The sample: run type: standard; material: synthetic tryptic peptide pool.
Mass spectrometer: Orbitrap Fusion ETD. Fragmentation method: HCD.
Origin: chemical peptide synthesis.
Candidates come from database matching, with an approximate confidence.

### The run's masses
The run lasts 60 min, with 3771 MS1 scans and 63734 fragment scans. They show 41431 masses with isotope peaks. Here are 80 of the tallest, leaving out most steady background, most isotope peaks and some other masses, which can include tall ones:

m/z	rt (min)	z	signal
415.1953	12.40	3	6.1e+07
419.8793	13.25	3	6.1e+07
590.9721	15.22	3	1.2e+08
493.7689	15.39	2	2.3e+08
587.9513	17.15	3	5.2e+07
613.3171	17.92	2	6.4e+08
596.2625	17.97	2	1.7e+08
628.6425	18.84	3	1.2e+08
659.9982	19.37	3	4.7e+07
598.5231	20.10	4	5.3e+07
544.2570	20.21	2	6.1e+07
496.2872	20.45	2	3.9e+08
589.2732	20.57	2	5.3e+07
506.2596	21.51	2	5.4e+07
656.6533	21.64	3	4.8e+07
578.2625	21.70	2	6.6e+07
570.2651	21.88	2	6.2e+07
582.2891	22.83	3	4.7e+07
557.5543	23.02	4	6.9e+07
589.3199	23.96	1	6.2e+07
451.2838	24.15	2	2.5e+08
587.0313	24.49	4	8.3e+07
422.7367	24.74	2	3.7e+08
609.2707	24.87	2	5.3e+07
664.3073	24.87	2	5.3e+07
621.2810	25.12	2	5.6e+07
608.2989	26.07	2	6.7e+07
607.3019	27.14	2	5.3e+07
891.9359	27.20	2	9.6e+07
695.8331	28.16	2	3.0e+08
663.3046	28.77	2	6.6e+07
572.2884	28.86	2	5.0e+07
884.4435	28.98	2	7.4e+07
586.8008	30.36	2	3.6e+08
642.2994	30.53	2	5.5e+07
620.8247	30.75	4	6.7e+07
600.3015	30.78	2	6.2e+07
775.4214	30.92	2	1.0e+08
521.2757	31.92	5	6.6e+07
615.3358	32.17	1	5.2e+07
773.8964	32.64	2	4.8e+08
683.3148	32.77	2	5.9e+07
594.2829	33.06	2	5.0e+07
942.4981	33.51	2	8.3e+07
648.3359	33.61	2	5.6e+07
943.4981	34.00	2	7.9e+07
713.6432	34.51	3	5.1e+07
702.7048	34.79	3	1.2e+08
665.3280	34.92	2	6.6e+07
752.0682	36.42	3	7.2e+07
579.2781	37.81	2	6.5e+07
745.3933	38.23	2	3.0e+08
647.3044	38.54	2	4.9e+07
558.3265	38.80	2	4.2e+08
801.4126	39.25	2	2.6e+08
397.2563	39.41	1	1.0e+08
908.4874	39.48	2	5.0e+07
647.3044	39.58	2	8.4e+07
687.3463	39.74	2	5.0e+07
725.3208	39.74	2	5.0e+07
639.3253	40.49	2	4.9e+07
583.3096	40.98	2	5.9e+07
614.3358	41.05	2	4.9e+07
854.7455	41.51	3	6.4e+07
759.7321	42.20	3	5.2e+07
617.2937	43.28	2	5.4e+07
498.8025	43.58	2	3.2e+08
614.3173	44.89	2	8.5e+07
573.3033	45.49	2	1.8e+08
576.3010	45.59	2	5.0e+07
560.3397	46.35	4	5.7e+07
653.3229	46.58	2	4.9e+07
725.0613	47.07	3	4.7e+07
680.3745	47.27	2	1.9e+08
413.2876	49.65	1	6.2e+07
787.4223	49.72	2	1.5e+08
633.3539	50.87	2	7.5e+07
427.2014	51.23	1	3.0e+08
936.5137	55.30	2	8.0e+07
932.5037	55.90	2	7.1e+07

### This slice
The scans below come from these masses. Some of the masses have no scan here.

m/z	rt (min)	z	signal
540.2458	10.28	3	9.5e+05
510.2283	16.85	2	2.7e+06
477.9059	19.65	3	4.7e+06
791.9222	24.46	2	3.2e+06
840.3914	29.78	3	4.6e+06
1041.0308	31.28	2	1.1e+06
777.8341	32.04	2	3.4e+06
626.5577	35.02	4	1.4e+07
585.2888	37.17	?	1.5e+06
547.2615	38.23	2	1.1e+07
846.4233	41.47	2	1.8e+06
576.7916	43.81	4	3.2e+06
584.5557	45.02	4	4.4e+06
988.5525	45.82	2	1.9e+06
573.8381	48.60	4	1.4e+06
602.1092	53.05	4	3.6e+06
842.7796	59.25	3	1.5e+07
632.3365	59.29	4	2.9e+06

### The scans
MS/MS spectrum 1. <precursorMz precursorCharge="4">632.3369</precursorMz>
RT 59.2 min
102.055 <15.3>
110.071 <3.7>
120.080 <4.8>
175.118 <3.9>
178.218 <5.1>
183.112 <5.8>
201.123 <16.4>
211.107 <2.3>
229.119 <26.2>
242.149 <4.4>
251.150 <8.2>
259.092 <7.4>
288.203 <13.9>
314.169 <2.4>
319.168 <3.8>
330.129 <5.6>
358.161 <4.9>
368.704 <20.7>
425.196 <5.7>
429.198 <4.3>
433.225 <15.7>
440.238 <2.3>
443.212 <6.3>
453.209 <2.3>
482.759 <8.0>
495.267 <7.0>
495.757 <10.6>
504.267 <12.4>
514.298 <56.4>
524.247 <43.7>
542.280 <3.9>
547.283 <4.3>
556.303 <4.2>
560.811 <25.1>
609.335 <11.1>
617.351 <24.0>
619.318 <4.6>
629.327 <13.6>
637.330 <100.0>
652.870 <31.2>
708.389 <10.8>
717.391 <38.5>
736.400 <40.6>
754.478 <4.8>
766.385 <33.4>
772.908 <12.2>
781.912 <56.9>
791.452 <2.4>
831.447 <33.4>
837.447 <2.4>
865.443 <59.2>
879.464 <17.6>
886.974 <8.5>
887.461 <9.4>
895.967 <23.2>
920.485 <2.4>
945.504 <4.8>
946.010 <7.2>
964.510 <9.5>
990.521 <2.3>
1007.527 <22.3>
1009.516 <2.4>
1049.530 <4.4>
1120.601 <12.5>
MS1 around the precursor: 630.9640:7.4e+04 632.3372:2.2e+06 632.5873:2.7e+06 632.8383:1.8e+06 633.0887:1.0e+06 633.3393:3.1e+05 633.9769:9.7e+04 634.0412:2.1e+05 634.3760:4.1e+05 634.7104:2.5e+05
Fragment annotation:
y1 +R	175.118
y2 +L	288.203
y4 +PE	514.298
y5 +D	629.327
y6 +H	766.385
y7 +I	879.464
y7²⁺	440.238
y8 +Q	1007.527
y8²⁺	504.267
y9²⁺ +I	560.811
y10²⁺ +L	617.351
y11²⁺ +A	652.870
y12²⁺ +E	717.391
y13²⁺ +E	781.912
y14²⁺ +V	831.447
y15²⁺ +E	895.967
y16²⁺ +V	945.504
b2 +HL	251.150
b4 +SD	453.209
b5 +A	524.247
b6 +I	637.330
b6²⁺	319.168
b7 +V	736.400
b7²⁺	368.704
b8 +E	865.443
b8²⁺	433.225
b9 +V	964.510
b9²⁺	482.759
b10²⁺ +E	547.283
y8-H2O²⁺	495.267
y8-NH3²⁺	495.757
y12-H2O²⁺	708.389
y13-H2O²⁺	772.908
y15-NH3²⁺	887.461
b6-H2O	619.318
a6	609.335
a8	837.447
LS-H2O internal	183.112
LS internal	201.123
VE-H2O internal	211.107
VE internal	229.119
IQ internal	242.149
EE internal	259.092
EAL internal	314.169
EEA internal	330.129
EVE internal	358.161
VEEA internal	429.198
EEAL internal	443.212
immonium E	102.055
immonium H	110.071
y16²⁺ iso1	946.010
Suggested sequence: HLSDAIVEVEEALIQIHDPELR - 0.99

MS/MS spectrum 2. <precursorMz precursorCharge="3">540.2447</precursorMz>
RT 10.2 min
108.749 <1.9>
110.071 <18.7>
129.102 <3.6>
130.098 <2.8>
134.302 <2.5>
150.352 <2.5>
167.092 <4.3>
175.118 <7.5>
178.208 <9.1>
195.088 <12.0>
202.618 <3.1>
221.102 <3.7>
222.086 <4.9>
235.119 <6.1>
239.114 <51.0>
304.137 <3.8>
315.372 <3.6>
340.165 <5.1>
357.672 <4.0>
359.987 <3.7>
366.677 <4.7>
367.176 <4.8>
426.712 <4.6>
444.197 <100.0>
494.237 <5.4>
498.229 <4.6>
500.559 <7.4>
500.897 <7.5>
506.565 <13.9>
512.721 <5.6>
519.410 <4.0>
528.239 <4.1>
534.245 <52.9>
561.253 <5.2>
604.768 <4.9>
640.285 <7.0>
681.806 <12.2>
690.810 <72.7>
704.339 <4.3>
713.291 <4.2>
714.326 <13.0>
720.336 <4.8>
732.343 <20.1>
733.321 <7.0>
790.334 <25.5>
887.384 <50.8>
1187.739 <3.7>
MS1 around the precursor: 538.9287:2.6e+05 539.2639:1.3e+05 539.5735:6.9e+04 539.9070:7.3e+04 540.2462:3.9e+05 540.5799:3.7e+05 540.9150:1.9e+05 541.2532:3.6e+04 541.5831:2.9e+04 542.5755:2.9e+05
Fragment annotation:
y1 +R	175.118
y7	733.321
y8 +G	790.334
y9 +P	887.384
y9²⁺	444.197
y10²⁺ +H	512.721
y11²⁺ +P	561.253
y12²⁺ +S	604.768
y13²⁺ +A	640.285
y14²⁺ +T	690.810
y15³⁺ +H	506.565
b2 +TH	239.114
b3 +T	340.165
b5 +AS	498.229
b7 +PH	732.343
b7²⁺	366.677
y14-H2O²⁺	681.806
b2-H2O	221.102
b7-H2O	714.326
b7-H2O²⁺	357.672
a7	704.339
precursor-H2O³⁺	534.245
PH internal	235.119
immonium H	110.071
Suggested sequence: THTASPHPGGAEEGDR - 0.99

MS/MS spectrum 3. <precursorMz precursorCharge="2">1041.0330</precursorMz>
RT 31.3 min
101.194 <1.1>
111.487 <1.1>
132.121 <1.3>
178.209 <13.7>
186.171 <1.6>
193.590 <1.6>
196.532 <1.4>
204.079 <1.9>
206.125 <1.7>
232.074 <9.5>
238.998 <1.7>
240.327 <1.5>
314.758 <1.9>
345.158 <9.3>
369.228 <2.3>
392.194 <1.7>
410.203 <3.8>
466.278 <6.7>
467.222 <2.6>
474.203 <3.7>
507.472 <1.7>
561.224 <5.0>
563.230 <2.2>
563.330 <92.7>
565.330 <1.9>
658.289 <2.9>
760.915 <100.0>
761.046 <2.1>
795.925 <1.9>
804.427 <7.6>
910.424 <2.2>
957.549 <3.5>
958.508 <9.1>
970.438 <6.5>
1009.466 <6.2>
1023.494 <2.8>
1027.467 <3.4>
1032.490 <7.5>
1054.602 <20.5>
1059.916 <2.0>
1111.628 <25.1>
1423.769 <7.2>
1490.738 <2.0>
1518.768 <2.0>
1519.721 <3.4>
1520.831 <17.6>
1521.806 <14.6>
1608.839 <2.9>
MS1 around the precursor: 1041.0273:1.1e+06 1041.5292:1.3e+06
Fragment annotation: no ion series assigned
Suggested sequence: no reliable match

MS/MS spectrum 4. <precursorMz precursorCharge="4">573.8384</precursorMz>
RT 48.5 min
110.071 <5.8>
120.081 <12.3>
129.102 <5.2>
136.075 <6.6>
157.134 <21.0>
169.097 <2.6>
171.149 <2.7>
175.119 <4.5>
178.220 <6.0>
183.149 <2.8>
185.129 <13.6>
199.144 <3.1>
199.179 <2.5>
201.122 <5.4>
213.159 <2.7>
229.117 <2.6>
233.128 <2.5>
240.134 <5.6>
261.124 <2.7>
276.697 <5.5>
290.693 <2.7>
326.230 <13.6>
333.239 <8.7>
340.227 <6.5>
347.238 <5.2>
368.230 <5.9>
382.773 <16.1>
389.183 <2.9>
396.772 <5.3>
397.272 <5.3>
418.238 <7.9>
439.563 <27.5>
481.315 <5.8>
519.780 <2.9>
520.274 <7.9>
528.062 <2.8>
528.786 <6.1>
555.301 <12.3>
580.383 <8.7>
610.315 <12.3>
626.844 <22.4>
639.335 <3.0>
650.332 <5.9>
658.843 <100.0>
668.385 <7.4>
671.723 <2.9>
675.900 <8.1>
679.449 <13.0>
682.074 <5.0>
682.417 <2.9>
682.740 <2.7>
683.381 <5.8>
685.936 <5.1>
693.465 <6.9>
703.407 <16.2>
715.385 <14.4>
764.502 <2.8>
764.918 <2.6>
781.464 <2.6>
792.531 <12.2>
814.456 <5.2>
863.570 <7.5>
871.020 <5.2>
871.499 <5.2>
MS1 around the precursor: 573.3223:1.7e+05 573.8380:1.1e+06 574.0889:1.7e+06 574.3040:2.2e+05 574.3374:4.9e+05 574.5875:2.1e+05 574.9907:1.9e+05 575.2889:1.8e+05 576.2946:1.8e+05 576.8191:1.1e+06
Fragment annotation:
y1 +R	175.119
y4 +AAT	418.238
y5 +H	555.301
y6 +L	668.385
y7 +L	781.464
y9²⁺ +QM(+15.99)	528.786
y10²⁺ +Y	610.315
y11²⁺ +P	658.843
y11³⁺	439.563
y12²⁺ +L	715.385
y13²⁺ +V	764.918
y14²⁺ +V	814.456
y19³⁺	703.407
b2 +AI	185.129
b8	764.502
b9 +V	863.570
y9-H2O²⁺	519.780
y9-NH3²⁺	520.274
y11-CH4SO²⁺	626.844
y11-NH3²⁺	650.332
y12-CH4SO²⁺	683.381
a2	157.134
PA internal	169.097
VV-CO internal	171.149
VV internal	199.144
LV internal	213.159
PY-CO internal	233.128
PAA internal	240.134
PY internal	261.124
PAAK internal	368.230
PYQ internal	389.183
PAAKL internal	481.315
PAAKLV internal	580.383
immonium H	110.071
immonium Y	136.075
Suggested sequence: AIPAAKLVVLPYQM(+15.99)LLHAATR - 0.99

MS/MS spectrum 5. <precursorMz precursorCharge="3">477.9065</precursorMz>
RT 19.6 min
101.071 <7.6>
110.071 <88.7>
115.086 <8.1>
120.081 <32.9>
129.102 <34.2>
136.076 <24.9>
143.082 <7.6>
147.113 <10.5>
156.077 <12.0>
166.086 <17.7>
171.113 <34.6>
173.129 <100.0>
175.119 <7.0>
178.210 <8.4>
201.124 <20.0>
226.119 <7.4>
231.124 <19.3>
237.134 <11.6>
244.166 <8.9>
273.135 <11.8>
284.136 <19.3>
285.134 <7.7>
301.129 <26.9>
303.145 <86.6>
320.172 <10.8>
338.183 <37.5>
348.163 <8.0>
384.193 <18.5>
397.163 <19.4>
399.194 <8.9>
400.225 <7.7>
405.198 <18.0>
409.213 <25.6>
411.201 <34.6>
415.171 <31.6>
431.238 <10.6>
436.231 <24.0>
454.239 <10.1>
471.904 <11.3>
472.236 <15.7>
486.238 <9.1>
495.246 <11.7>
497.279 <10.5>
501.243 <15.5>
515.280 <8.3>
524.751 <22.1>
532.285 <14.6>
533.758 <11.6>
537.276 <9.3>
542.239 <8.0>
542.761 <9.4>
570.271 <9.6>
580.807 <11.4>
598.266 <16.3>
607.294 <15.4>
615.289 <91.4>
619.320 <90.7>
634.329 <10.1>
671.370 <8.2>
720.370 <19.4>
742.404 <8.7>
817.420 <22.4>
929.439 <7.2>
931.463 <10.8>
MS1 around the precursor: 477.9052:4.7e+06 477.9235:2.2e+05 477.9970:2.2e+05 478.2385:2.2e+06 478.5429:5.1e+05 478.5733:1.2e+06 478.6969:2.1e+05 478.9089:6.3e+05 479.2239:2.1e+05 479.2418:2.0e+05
Fragment annotation:
y1 +F	166.086
y2 +H	303.145
y3 +K	431.238
y4 +T	532.285
y5 +S	619.320
y6 +T	720.370
y7 +P	817.420
y7²⁺	409.213
y8 +N	931.463
y10³⁺ +HY	411.201
b2 +TV	201.124
b3 +H	338.183
b4 +Y	501.243
b5 +N	615.289
y2-H2O	285.134
y10-H2O²⁺	607.294
b3-H2O	320.172
b5-NH3	598.266
b6-NH3²⁺	348.163
a2	173.129
precursor-H2O³⁺	471.904
VH internal	237.134
HY-CO internal	273.135
HY internal	301.129
HYN internal	415.171
STKH internal	454.239
PTSTK internal	515.280
immonium H	110.071
immonium F	120.081
immonium Y	136.076
precursor-H2O³⁺ iso1	472.236
Suggested sequence: TVHYNPTSTKHF - 0.99

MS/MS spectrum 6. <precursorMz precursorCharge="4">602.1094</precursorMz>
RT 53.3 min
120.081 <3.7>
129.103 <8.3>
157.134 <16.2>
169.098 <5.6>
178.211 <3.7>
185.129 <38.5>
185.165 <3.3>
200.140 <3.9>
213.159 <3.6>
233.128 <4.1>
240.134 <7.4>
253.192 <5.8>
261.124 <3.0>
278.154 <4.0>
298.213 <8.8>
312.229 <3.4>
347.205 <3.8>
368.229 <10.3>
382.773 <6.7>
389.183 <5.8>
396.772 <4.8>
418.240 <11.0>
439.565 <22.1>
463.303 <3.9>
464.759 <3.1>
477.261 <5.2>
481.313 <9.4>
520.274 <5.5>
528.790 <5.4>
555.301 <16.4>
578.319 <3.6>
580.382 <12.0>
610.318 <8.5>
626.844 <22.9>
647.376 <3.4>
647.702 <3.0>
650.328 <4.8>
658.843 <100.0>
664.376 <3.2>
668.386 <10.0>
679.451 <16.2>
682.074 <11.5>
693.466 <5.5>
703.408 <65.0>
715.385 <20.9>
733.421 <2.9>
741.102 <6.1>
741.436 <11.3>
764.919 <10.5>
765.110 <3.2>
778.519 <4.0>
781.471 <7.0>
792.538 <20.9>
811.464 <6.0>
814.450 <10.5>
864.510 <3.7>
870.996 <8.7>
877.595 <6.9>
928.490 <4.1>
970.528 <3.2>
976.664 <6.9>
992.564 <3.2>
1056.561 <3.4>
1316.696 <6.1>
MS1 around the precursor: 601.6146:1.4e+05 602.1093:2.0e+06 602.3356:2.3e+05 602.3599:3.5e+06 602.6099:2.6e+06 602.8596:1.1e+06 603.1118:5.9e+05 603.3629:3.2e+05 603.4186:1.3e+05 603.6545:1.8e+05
Compared with scan 4, this peptide measures about 113.08 Da heavier. Recurring here: that scan's y9²⁺, y10²⁺, y11²⁺, y11³⁺, y12²⁺, y13²⁺, y14²⁺ and y19³⁺. Shifted by that mass: scan 4's b2 to 298.213 (b3 here), b8 to 877.595 (b9 here), b9 to 976.664 (b10 here).
Fragment annotation:
y3 +ATR	347.205
y4 +A	418.240
y5 +H	555.301
y5²⁺	278.154
y6 +L	668.386
y7 +L	781.471
y8²⁺ +M(+15.99)	464.759
y9 +Q	1056.561
y9²⁺	528.790
y10²⁺ +Y	610.318
y11²⁺ +P	658.843
y11³⁺	439.565
y12²⁺ +L	715.385
y12³⁺	477.261
y13²⁺ +V	764.919
y14²⁺ +V	814.450
y15²⁺ +L	870.996
y17³⁺ +AK	647.376
y19³⁺ +PA	703.408
y20³⁺ +I	741.102
b2 +LA	185.129
b3 +I	298.213
b8	778.519
b9 +V	877.595
b10 +V	976.664
y8-CH4SO	864.510
y9-CH4SO	992.564
y9-NH3²⁺	520.274
y10-CH4SO²⁺	578.319
y11-CH4SO²⁺	626.844
y11-NH3²⁺	650.328
a2	157.134
PA internal	169.098
LV-CO internal	185.165
AK internal	200.140
LV internal	213.159
PY-CO internal	233.128
PAA internal	240.134
PY internal	261.124
LVV internal	312.229
PAAK internal	368.229
PYQ internal	389.183
PAAKL internal	481.313
PAAKLV internal	580.382
y17³⁺ iso1	647.702
y20³⁺ iso1	741.436
Suggested sequence: LAIPAAKLVVLPYQM(+15.99)LLHAATR - 0.99

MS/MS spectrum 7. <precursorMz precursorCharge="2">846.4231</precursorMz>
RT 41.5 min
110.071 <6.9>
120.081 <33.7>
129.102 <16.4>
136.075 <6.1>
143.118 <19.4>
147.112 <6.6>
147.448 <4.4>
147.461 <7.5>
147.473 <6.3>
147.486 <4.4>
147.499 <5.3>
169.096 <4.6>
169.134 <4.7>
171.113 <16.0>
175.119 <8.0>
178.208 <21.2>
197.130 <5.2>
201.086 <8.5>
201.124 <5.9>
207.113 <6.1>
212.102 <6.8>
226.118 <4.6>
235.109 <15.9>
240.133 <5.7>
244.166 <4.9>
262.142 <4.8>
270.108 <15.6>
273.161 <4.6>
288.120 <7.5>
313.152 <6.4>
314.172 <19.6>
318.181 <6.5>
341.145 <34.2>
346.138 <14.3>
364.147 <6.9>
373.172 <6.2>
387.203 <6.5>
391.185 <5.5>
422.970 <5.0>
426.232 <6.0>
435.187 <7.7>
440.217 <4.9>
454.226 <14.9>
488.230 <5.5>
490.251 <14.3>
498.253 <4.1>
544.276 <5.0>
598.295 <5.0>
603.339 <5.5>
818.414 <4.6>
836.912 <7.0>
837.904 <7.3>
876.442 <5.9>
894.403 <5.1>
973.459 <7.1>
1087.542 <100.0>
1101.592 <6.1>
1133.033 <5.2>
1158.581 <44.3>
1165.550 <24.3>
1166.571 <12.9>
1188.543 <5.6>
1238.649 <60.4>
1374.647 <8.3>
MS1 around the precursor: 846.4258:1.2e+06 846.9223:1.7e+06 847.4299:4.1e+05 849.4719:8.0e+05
Fragment annotation:
y1 +K	147.112
y2 +D	262.142
y3 +E	391.185
y4 +V	490.251
y5 +I	603.339
y7 +SW	876.442
y9 +PN	1087.542
y9²⁺	544.276
y10 +A	1158.581
y12 +SE	1374.647
b2 +AV	171.113
b3 +F	318.181
y1-H2O	129.102
y3-H2O	373.172
y8-NH3	973.459
b4-H2O	387.203
a2	143.118
precursor-NH3²⁺	837.904
AP internal	169.096
EA internal	201.086
FS-CO internal	207.113
PN internal	212.102
FS internal	235.109
SEA-H2O internal	270.108
SEA internal	288.120
FSE-H2O internal	346.138
FSE internal	364.147
FSEA internal	435.187
PNSWI internal	598.295
immonium F	120.081
Suggested sequence: AVFSEAPNSWIVEDK - 0.90

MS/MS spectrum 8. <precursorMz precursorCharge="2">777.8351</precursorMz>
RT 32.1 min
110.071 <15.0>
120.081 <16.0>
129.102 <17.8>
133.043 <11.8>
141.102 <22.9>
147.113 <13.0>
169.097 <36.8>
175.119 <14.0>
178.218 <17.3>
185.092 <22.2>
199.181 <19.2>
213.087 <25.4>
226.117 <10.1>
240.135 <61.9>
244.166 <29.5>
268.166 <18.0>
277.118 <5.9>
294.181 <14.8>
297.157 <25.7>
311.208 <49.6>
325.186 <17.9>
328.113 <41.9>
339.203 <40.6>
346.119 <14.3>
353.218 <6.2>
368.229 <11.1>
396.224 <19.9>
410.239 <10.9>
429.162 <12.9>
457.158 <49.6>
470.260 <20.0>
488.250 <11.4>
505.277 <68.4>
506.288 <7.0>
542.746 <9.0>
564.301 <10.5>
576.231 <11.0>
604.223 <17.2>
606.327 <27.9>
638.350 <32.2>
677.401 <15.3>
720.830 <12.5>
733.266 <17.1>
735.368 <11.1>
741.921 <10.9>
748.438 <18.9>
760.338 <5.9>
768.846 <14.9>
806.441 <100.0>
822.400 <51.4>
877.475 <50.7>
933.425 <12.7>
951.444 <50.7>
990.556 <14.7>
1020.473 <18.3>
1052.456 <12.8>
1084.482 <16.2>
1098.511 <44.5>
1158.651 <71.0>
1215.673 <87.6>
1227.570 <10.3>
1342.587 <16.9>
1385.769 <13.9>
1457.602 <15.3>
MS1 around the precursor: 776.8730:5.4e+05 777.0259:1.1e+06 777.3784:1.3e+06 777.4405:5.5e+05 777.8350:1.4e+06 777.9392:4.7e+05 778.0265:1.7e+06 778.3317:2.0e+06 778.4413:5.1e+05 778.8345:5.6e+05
Fragment annotation:
y1 +K	147.113
y2 +F	294.181
y4 +PN	505.277
y5 +T	606.327
y6 +E	735.368
y7 +S	822.400
y8 +E	951.444
y9 +F	1098.511
y11 +DE	1342.587
y12 +D	1457.602
b2 +PD	213.087
b3 +D	328.113
b4 +E	457.158
b5 +F	604.223
b6 +E	733.266
y1-H2O	129.102
y4-NH3	488.250
y8-H2O	933.425
a2	185.092
a4	429.162
a5	576.231
ESE internal	346.119
immonium F	120.081
y4 iso1	506.288
Suggested sequence: PDDEFESETPNFK - 0.99

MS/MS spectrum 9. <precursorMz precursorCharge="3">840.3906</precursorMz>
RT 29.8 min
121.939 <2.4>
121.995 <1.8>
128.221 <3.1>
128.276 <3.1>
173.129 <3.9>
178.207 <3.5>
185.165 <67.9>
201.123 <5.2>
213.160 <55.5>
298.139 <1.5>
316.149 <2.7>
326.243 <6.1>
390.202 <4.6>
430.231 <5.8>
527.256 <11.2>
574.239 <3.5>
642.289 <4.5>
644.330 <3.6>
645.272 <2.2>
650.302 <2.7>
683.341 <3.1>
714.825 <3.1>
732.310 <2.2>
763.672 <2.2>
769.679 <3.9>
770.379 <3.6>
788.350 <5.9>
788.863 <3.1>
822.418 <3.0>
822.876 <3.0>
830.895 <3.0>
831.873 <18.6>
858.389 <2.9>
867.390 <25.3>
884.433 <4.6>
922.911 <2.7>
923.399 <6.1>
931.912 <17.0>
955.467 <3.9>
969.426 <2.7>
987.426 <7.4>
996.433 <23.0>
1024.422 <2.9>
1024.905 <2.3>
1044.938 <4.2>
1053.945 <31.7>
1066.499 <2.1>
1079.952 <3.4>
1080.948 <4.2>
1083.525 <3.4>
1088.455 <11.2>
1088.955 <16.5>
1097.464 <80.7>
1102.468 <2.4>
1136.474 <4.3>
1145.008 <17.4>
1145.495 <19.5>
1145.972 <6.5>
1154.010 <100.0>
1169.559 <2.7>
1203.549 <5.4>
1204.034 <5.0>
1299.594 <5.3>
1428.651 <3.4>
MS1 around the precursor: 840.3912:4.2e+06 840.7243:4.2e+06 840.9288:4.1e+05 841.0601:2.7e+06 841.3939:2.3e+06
Fragment annotation:
y3 +NEK	390.202
y4 +H	527.256
y5 +D	642.289
y6 +K	770.379
y7 +N	884.433
y8 +A	955.467
y9 +Q	1083.525
y11 +SE	1299.594
y11²⁺	650.302
y12 +E	1428.651
y12²⁺	714.825
y13²⁺ +F	788.350
y14²⁺ +S	831.873
y15²⁺ +A	867.390
y16²⁺ +E	931.912
y17²⁺ +E	996.433
y18²⁺ +D	1053.945
y19²⁺ +S	1097.464
y20²⁺ +L	1154.010
y20³⁺	769.679
y21²⁺ +V	1203.549
b2 +LV	213.160
b3 +L	326.243
y9-NH3	1066.499
y14-H2O²⁺	822.876
y15-H2O²⁺	858.389
y16-H2O²⁺	922.911
y16-NH3²⁺	923.399
y17-H2O²⁺	987.426
y18-H2O²⁺	1044.938
y19-H2O²⁺	1088.455
y19-NH3²⁺	1088.955
y20-H2O²⁺	1145.008
y20-NH3²⁺	1145.495
a2	185.165
LS-CO internal	173.129
LS internal	201.123
LSD-H2O internal	298.139
LSD internal	316.149
y13²⁺ iso1	788.863
y21²⁺ iso1	1204.034
Suggested sequence: LVLSDEEASFESEQANKDHNEK - 0.99

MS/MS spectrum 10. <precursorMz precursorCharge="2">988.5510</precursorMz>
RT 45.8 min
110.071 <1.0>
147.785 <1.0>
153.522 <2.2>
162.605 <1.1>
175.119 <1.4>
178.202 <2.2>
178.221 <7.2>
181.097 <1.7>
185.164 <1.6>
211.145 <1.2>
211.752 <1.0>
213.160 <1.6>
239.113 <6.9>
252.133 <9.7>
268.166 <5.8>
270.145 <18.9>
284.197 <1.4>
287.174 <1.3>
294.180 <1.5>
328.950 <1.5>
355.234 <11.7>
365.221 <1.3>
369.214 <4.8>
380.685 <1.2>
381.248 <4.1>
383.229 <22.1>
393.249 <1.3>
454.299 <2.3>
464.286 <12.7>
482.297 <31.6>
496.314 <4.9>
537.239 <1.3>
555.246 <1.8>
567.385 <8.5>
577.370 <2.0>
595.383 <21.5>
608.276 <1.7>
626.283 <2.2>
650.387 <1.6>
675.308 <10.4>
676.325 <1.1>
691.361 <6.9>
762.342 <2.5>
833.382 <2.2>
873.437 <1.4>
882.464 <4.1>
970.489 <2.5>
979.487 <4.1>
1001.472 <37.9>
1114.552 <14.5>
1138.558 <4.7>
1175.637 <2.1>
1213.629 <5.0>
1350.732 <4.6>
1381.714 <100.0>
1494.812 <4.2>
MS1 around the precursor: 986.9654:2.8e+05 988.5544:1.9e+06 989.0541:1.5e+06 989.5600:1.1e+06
Fragment annotation:
y6	675.308
y7 +S	762.342
y8 +A	833.382
y10 +PA	1001.472
y11 +L	1114.552
y12 +V	1213.629
y14 +PA	1381.714
y14²⁺	691.361
y15 +I	1494.812
y18²⁺ +PTA	882.464
b2 +VL	213.160
b5 +PTA	482.297
b6 +I	595.383
b4-H2O	393.249
b5-H2O	464.286
b6-H2O	577.370
a2	185.164
a5	454.299
a6	567.385
LP internal	211.145
PTA-H2O internal	252.133
PAV internal	268.166
PTA internal	270.145
AVL internal	284.197
IPAV internal	381.248
LPTA internal	383.229
Suggested sequence: VLPTAIPAVLPAASPC(+57.02)SSPK - 0.90

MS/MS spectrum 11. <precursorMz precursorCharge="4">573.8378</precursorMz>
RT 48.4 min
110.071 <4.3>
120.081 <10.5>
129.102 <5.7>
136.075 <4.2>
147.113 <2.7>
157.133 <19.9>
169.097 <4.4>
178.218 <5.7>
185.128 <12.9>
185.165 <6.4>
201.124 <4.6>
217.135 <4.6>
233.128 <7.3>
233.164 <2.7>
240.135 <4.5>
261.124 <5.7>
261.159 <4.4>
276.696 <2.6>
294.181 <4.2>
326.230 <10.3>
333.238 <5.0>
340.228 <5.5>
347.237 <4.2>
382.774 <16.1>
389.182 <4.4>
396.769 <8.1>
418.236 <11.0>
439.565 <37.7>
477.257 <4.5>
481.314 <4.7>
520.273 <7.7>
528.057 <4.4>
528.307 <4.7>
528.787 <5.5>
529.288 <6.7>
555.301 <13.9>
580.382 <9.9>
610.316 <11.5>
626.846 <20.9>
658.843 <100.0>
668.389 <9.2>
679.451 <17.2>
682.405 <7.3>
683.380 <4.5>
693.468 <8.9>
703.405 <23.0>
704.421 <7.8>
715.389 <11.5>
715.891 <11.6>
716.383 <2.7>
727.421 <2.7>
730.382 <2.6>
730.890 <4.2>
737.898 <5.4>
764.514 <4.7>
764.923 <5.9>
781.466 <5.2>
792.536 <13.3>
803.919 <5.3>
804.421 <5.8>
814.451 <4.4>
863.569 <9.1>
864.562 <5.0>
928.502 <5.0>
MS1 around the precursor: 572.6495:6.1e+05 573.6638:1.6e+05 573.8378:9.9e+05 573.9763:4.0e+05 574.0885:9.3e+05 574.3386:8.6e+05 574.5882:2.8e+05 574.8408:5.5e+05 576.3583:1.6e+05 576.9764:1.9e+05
Same precursor as scan 4 and at about the same time. Shared peaks include scan 4's y9²⁺, y10²⁺, y11²⁺, y11³⁺, y12²⁺, y13²⁺, y14²⁺ and y19³⁺.
Fragment annotation:
y4	418.236
y5 +H	555.301
y6 +L	668.389
y7 +L	781.466
y7³⁺	261.159
y8 +M(+15.99)	928.502
y9²⁺ +Q	528.787
y10²⁺ +Y	610.316
y11²⁺ +P	658.843
y11³⁺	439.565
y12²⁺ +L	715.389
y12³⁺	477.257
y13²⁺ +V	764.923
y14²⁺ +V	814.451
y19³⁺	703.405
b2 +AI	185.128
b9	863.569
y9-NH3²⁺	520.273
y11-CH4SO²⁺	626.846
y12-CH4SO²⁺	683.380
a2	157.133
PA internal	169.097
PY-CO internal	233.128
PAA internal	240.135
PY internal	261.124
PYQ internal	389.182
PAAKL internal	481.314
PAAKLV internal	580.382
immonium H	110.071
immonium Y	136.075
y9²⁺ iso1	529.288
y12²⁺ iso1	715.891
y12²⁺ iso2	716.383
b9 iso1	864.562
Suggested sequence: AIPAAKLVVLPYQM(+15.99)LLHAATR - 0.99

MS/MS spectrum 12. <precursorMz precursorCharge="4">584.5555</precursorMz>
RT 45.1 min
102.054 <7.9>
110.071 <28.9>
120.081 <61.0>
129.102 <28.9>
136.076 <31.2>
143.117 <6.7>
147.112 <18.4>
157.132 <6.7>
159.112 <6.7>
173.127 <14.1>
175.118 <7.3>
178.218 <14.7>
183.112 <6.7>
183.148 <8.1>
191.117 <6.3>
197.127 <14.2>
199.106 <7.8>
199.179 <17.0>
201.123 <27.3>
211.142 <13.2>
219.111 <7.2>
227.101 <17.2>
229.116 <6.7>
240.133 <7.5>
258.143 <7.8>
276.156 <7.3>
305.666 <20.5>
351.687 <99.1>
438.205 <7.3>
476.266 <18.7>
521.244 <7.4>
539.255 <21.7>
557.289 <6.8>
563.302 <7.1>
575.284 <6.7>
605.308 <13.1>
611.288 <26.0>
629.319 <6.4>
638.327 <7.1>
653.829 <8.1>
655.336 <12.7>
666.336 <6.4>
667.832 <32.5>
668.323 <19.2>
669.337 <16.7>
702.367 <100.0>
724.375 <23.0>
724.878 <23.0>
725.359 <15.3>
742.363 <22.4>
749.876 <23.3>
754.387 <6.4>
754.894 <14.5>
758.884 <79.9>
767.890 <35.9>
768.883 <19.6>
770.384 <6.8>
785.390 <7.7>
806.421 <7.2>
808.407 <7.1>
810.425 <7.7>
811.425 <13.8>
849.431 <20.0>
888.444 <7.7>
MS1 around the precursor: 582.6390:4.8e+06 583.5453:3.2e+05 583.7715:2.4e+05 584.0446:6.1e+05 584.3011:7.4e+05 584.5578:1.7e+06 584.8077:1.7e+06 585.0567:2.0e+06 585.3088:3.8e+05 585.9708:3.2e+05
Fragment annotation:
y1 +K	147.112
y2 +E	276.156
y4 +TV	476.266
y5 +E	605.308
y6 +P	702.367
y6²⁺	351.687
y15²⁺	849.431
b4	438.205
b5 +T	539.255
b6 +V	638.327
b7 +S	725.359
b11²⁺	611.288
b12²⁺ +L	667.832
b13²⁺ +L	724.375
b14²⁺ +S	767.890
y1-H2O	129.102
y2-H2O	258.143
b5-H2O	521.244
b14-H2O²⁺	758.884
b15-H2O²⁺	808.407
a2	159.112
TV-CO internal	173.127
TV-H2O internal	183.112
VP internal	197.127
PE-CO internal	199.106
TV internal	201.123
PE internal	227.101
VE internal	229.116
immonium E	102.054
immonium H	110.071
b12²⁺ iso1	668.323
b13²⁺ iso1	724.878
Suggested sequence: VSHNTVSLMDHLLSVPETVEK - 0.99

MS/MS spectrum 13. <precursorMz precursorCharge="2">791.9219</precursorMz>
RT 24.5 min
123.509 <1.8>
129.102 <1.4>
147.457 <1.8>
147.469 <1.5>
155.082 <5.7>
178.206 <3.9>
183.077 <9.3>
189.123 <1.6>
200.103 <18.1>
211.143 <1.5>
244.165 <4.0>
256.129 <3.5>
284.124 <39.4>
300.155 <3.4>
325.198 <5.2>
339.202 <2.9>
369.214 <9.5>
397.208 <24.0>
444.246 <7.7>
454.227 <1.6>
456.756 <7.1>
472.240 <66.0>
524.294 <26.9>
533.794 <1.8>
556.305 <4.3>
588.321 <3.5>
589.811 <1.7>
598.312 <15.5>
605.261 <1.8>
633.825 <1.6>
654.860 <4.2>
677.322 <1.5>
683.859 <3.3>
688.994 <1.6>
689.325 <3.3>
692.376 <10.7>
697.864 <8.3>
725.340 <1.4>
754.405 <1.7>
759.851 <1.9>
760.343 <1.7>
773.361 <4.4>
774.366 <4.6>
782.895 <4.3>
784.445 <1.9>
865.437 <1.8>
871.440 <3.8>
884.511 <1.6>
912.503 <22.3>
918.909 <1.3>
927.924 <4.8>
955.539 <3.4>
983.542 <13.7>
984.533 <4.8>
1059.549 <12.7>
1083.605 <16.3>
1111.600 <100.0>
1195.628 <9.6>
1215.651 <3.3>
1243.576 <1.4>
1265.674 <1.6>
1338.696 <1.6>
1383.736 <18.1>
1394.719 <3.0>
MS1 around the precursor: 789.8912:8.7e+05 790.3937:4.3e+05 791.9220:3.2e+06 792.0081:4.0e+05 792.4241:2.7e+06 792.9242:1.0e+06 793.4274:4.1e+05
Fragment annotation:
y2 +IG	189.123
y5 +PGE	472.240
y9	865.437
y11 +PP	1059.549
y12 +R	1215.651
y14 +PA	1383.736
y14²⁺	692.376
b2 +AQ	200.103
b5 +PAR	524.294
b9	912.503
b9²⁺	456.756
b10 +A	983.542
b11 +Q	1111.600
b11²⁺	556.305
b13 +PG	1265.674
b14 +E	1394.719
b14²⁺	697.864
b15²⁺ +I	754.405
y3-H2O	300.155
y5-H2O	454.227
y14-NH3²⁺	683.859
b2-NH3	183.077
a9	884.511
a10	955.539
a11	1083.605
PG internal	155.082
PGE internal	284.124
PAR internal	325.198
PGEI internal	397.208
PPPPAQ internal	588.321
b10 iso1	984.533
Suggested sequence: AQPARPPPPAQPGEIG - 0.99

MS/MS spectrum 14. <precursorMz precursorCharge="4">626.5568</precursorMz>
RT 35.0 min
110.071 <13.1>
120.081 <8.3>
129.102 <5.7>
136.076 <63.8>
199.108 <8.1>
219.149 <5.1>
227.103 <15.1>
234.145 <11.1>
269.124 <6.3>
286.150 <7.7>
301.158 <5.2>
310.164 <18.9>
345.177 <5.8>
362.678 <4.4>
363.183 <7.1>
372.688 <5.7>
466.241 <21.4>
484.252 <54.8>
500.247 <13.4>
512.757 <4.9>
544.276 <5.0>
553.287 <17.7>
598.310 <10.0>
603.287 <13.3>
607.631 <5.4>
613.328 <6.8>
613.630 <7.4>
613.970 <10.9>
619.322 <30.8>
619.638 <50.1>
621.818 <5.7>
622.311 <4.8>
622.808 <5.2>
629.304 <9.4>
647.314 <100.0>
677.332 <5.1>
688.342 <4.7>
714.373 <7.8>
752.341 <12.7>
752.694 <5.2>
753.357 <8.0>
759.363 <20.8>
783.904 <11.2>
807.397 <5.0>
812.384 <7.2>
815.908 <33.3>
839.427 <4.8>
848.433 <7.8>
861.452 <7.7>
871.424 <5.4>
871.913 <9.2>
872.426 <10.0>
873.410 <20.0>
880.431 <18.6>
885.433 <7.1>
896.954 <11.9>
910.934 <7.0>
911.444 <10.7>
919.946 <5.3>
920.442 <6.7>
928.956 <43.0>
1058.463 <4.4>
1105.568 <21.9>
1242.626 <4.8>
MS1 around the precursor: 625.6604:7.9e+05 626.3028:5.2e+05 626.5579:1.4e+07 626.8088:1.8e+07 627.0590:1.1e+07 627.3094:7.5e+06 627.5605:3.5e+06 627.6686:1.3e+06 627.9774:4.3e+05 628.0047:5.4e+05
Fragment annotation:
y2 +SK	234.145
y3 +E	363.183
y4 +H	500.247
y5 +L	613.328
y6 +T	714.373
y7 +F	861.452
y9 +PF	1105.568
y9²⁺	553.287
y10 +H	1242.626
y10²⁺	621.818
y12²⁺ +M(+15.99)Q	759.363
y13²⁺ +L	815.908
y13³⁺	544.276
y14²⁺ +E	880.431
y15²⁺ +P	928.956
y15³⁺	619.638
b2 +ER	286.150
b4 +PT	484.252
b5 +Y	647.314
b6²⁺ +P	372.688
b7 +E	873.410
y1-H2O	129.102
y3-H2O	345.177
y11-NH3²⁺	677.332
y13-CH4SO²⁺	783.904
y13-NH3²⁺	807.397
y14-CH4SO²⁺	848.433
y14-H2O²⁺	871.424
y14-NH3²⁺	871.913
y15-CH4SO²⁺	896.954
y15-H2O²⁺	919.946
y15-NH3²⁺	920.442
b2-NH3	269.124
b4-H2O	466.241
b5-H2O	629.304
a5	619.322
PT internal	199.108
PE internal	227.103
PELM(+15.99)QH internal	752.341
immonium H	110.071
immonium F	120.081
immonium Y	136.076
y10²⁺ iso1	622.311
y10²⁺ iso2	622.808
PELM(+15.99)QH internal iso1	753.357
y14-NH3²⁺ iso1	872.426
Suggested sequence: ERPTYPELM(+15.99)QHPFFTLHESK - 0.99

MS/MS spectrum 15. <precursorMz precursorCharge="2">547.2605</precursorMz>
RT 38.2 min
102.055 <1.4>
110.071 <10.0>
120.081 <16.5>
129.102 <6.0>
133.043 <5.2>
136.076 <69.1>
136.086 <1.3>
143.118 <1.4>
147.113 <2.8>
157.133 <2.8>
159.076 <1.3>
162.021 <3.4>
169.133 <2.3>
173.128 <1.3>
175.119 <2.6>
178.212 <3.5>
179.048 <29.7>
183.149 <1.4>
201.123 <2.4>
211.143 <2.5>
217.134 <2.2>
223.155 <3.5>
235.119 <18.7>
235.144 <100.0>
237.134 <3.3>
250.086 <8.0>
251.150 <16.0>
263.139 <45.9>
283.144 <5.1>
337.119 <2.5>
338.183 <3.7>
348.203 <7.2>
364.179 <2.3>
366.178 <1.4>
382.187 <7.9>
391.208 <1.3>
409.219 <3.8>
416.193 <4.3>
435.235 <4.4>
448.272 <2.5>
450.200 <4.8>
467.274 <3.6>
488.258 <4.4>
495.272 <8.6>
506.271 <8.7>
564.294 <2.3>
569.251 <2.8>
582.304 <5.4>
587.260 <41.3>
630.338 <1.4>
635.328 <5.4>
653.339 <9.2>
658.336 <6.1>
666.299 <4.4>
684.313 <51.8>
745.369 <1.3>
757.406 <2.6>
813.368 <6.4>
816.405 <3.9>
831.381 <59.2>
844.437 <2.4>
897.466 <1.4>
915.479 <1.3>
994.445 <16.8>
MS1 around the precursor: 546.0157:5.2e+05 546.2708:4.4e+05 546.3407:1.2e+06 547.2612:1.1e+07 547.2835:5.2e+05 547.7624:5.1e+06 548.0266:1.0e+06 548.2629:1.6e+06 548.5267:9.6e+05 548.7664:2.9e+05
Fragment annotation:
y1 +C(+57.02)	179.048
y2 +A	250.086
y3 +S	337.119
y4 +L	450.200
y5 +H	587.260
y6 +P	684.313
y7 +F	831.381
y7²⁺	416.193
y8 +Y	994.445
b2 +VY	263.139
b6	757.406
b7 +S	844.437
b8 +A	915.479
y5-H2O	569.251
y6-H2O	666.299
y7-H2O	813.368
b8-H2O	897.466
a2	235.144
SA internal	159.076
LS-CO internal	173.128
LS internal	201.123
HL-CO internal	223.155
PH internal	235.119
HL internal	251.150
HLS internal	338.183
PHL internal	348.203
FPH internal	382.187
HLSA internal	409.219
PHLS internal	435.235
FPHL internal	495.272
PHLSA internal	506.271
immonium H	110.071
immonium F	120.081
immonium C(cam)	133.043
immonium Y	136.076
Suggested sequence: VYFPHLSAC(+57.02) - 0.99

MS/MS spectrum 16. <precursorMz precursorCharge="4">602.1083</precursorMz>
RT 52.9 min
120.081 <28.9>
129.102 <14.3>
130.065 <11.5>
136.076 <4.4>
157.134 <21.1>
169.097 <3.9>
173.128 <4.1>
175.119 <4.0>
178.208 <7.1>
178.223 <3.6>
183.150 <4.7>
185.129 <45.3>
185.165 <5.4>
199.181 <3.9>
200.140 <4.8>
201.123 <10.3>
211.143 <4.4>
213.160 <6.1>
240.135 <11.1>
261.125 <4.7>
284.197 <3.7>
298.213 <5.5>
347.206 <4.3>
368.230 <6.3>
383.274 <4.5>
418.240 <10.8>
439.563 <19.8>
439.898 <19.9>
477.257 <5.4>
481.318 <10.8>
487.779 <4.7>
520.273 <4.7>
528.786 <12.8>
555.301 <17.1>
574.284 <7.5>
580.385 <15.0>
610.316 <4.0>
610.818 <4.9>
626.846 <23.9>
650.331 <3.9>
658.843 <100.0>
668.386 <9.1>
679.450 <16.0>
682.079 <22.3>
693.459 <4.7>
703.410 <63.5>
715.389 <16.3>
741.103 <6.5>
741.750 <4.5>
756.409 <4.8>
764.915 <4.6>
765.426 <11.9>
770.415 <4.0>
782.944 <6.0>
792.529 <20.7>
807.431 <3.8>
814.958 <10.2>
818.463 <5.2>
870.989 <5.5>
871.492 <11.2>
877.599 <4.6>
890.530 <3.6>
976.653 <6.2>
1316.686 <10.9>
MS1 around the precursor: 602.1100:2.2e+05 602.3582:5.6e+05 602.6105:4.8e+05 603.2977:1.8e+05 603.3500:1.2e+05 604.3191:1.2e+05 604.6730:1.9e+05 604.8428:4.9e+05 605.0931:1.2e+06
The same precursor as scan 6 and at about the same time. The peaks in common include scan 6's y11²⁺, y11³⁺, y12²⁺, y12³⁺, y13²⁺, y15²⁺, y19³⁺ and y20³⁺.
Fragment annotation:
y1 +R	175.119
y3 +AT	347.206
y4 +A	418.240
y5 +H	555.301
y6 +L	668.386
y9²⁺ +QM(+15.99)L	528.786
y10²⁺ +Y	610.316
y11 +P	1316.686
y11²⁺	658.843
y11³⁺	439.563
y12²⁺ +L	715.389
y12³⁺	477.257
y13²⁺ +V	764.915
y15²⁺ +LV	870.989
y19³⁺	703.410
y20³⁺ +I	741.103
b2 +LA	185.129
b3 +I	298.213
b9	877.599
b10 +V	976.653
y9-NH3²⁺	520.273
y11-CH4SO²⁺	626.846
y11-NH3²⁺	650.331
y13-NH3²⁺	756.409
a2	157.134
PA internal	169.097
IP-CO internal	183.150
LV-CO internal	185.165
AK internal	200.140
IP internal	211.143
LV internal	213.160
PAA internal	240.135
PY internal	261.125
PAAK internal	368.230
PAAKL internal	481.318
PAAKLV internal	580.385
immonium Y	136.076
y11³⁺ iso1	439.898
y10²⁺ iso1	610.818
y15²⁺ iso1	871.492
Suggested sequence: LAIPAAKLVVLPYQM(+15.99)LLHAATR - 0.99

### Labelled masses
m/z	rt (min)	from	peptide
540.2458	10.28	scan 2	THTASPHPGGAEEGDR
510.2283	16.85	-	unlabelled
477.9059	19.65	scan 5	TVHYNPTSTKHF
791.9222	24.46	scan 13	AQPARPPPPAQPGEIG
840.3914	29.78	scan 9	LVLSDEEASFESEQANKDHNEK
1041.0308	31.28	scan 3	unlabelled
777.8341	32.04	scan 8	PDDEFESETPNFK
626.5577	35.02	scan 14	ERPTYPELM(+15.99)QHPFFTLHESK
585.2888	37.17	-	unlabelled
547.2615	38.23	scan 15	VYFPHLSAC(+57.02)
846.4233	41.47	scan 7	AVFSEAPNSWIVEDK
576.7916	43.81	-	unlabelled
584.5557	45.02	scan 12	VSHNTVSLMDHLLSVPETVEK
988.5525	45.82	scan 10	VLPTAIPAVLPAASPC(+57.02)SSPK
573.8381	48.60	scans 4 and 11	AIPAAKLVVLPYQM(+15.99)LLHAATR
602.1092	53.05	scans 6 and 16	LAIPAAKLVVLPYQM(+15.99)LLHAATR
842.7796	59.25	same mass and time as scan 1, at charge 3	HLSDAIVEVEEALIQIHDPELR
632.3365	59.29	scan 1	HLSDAIVEVEEALIQIHDPELR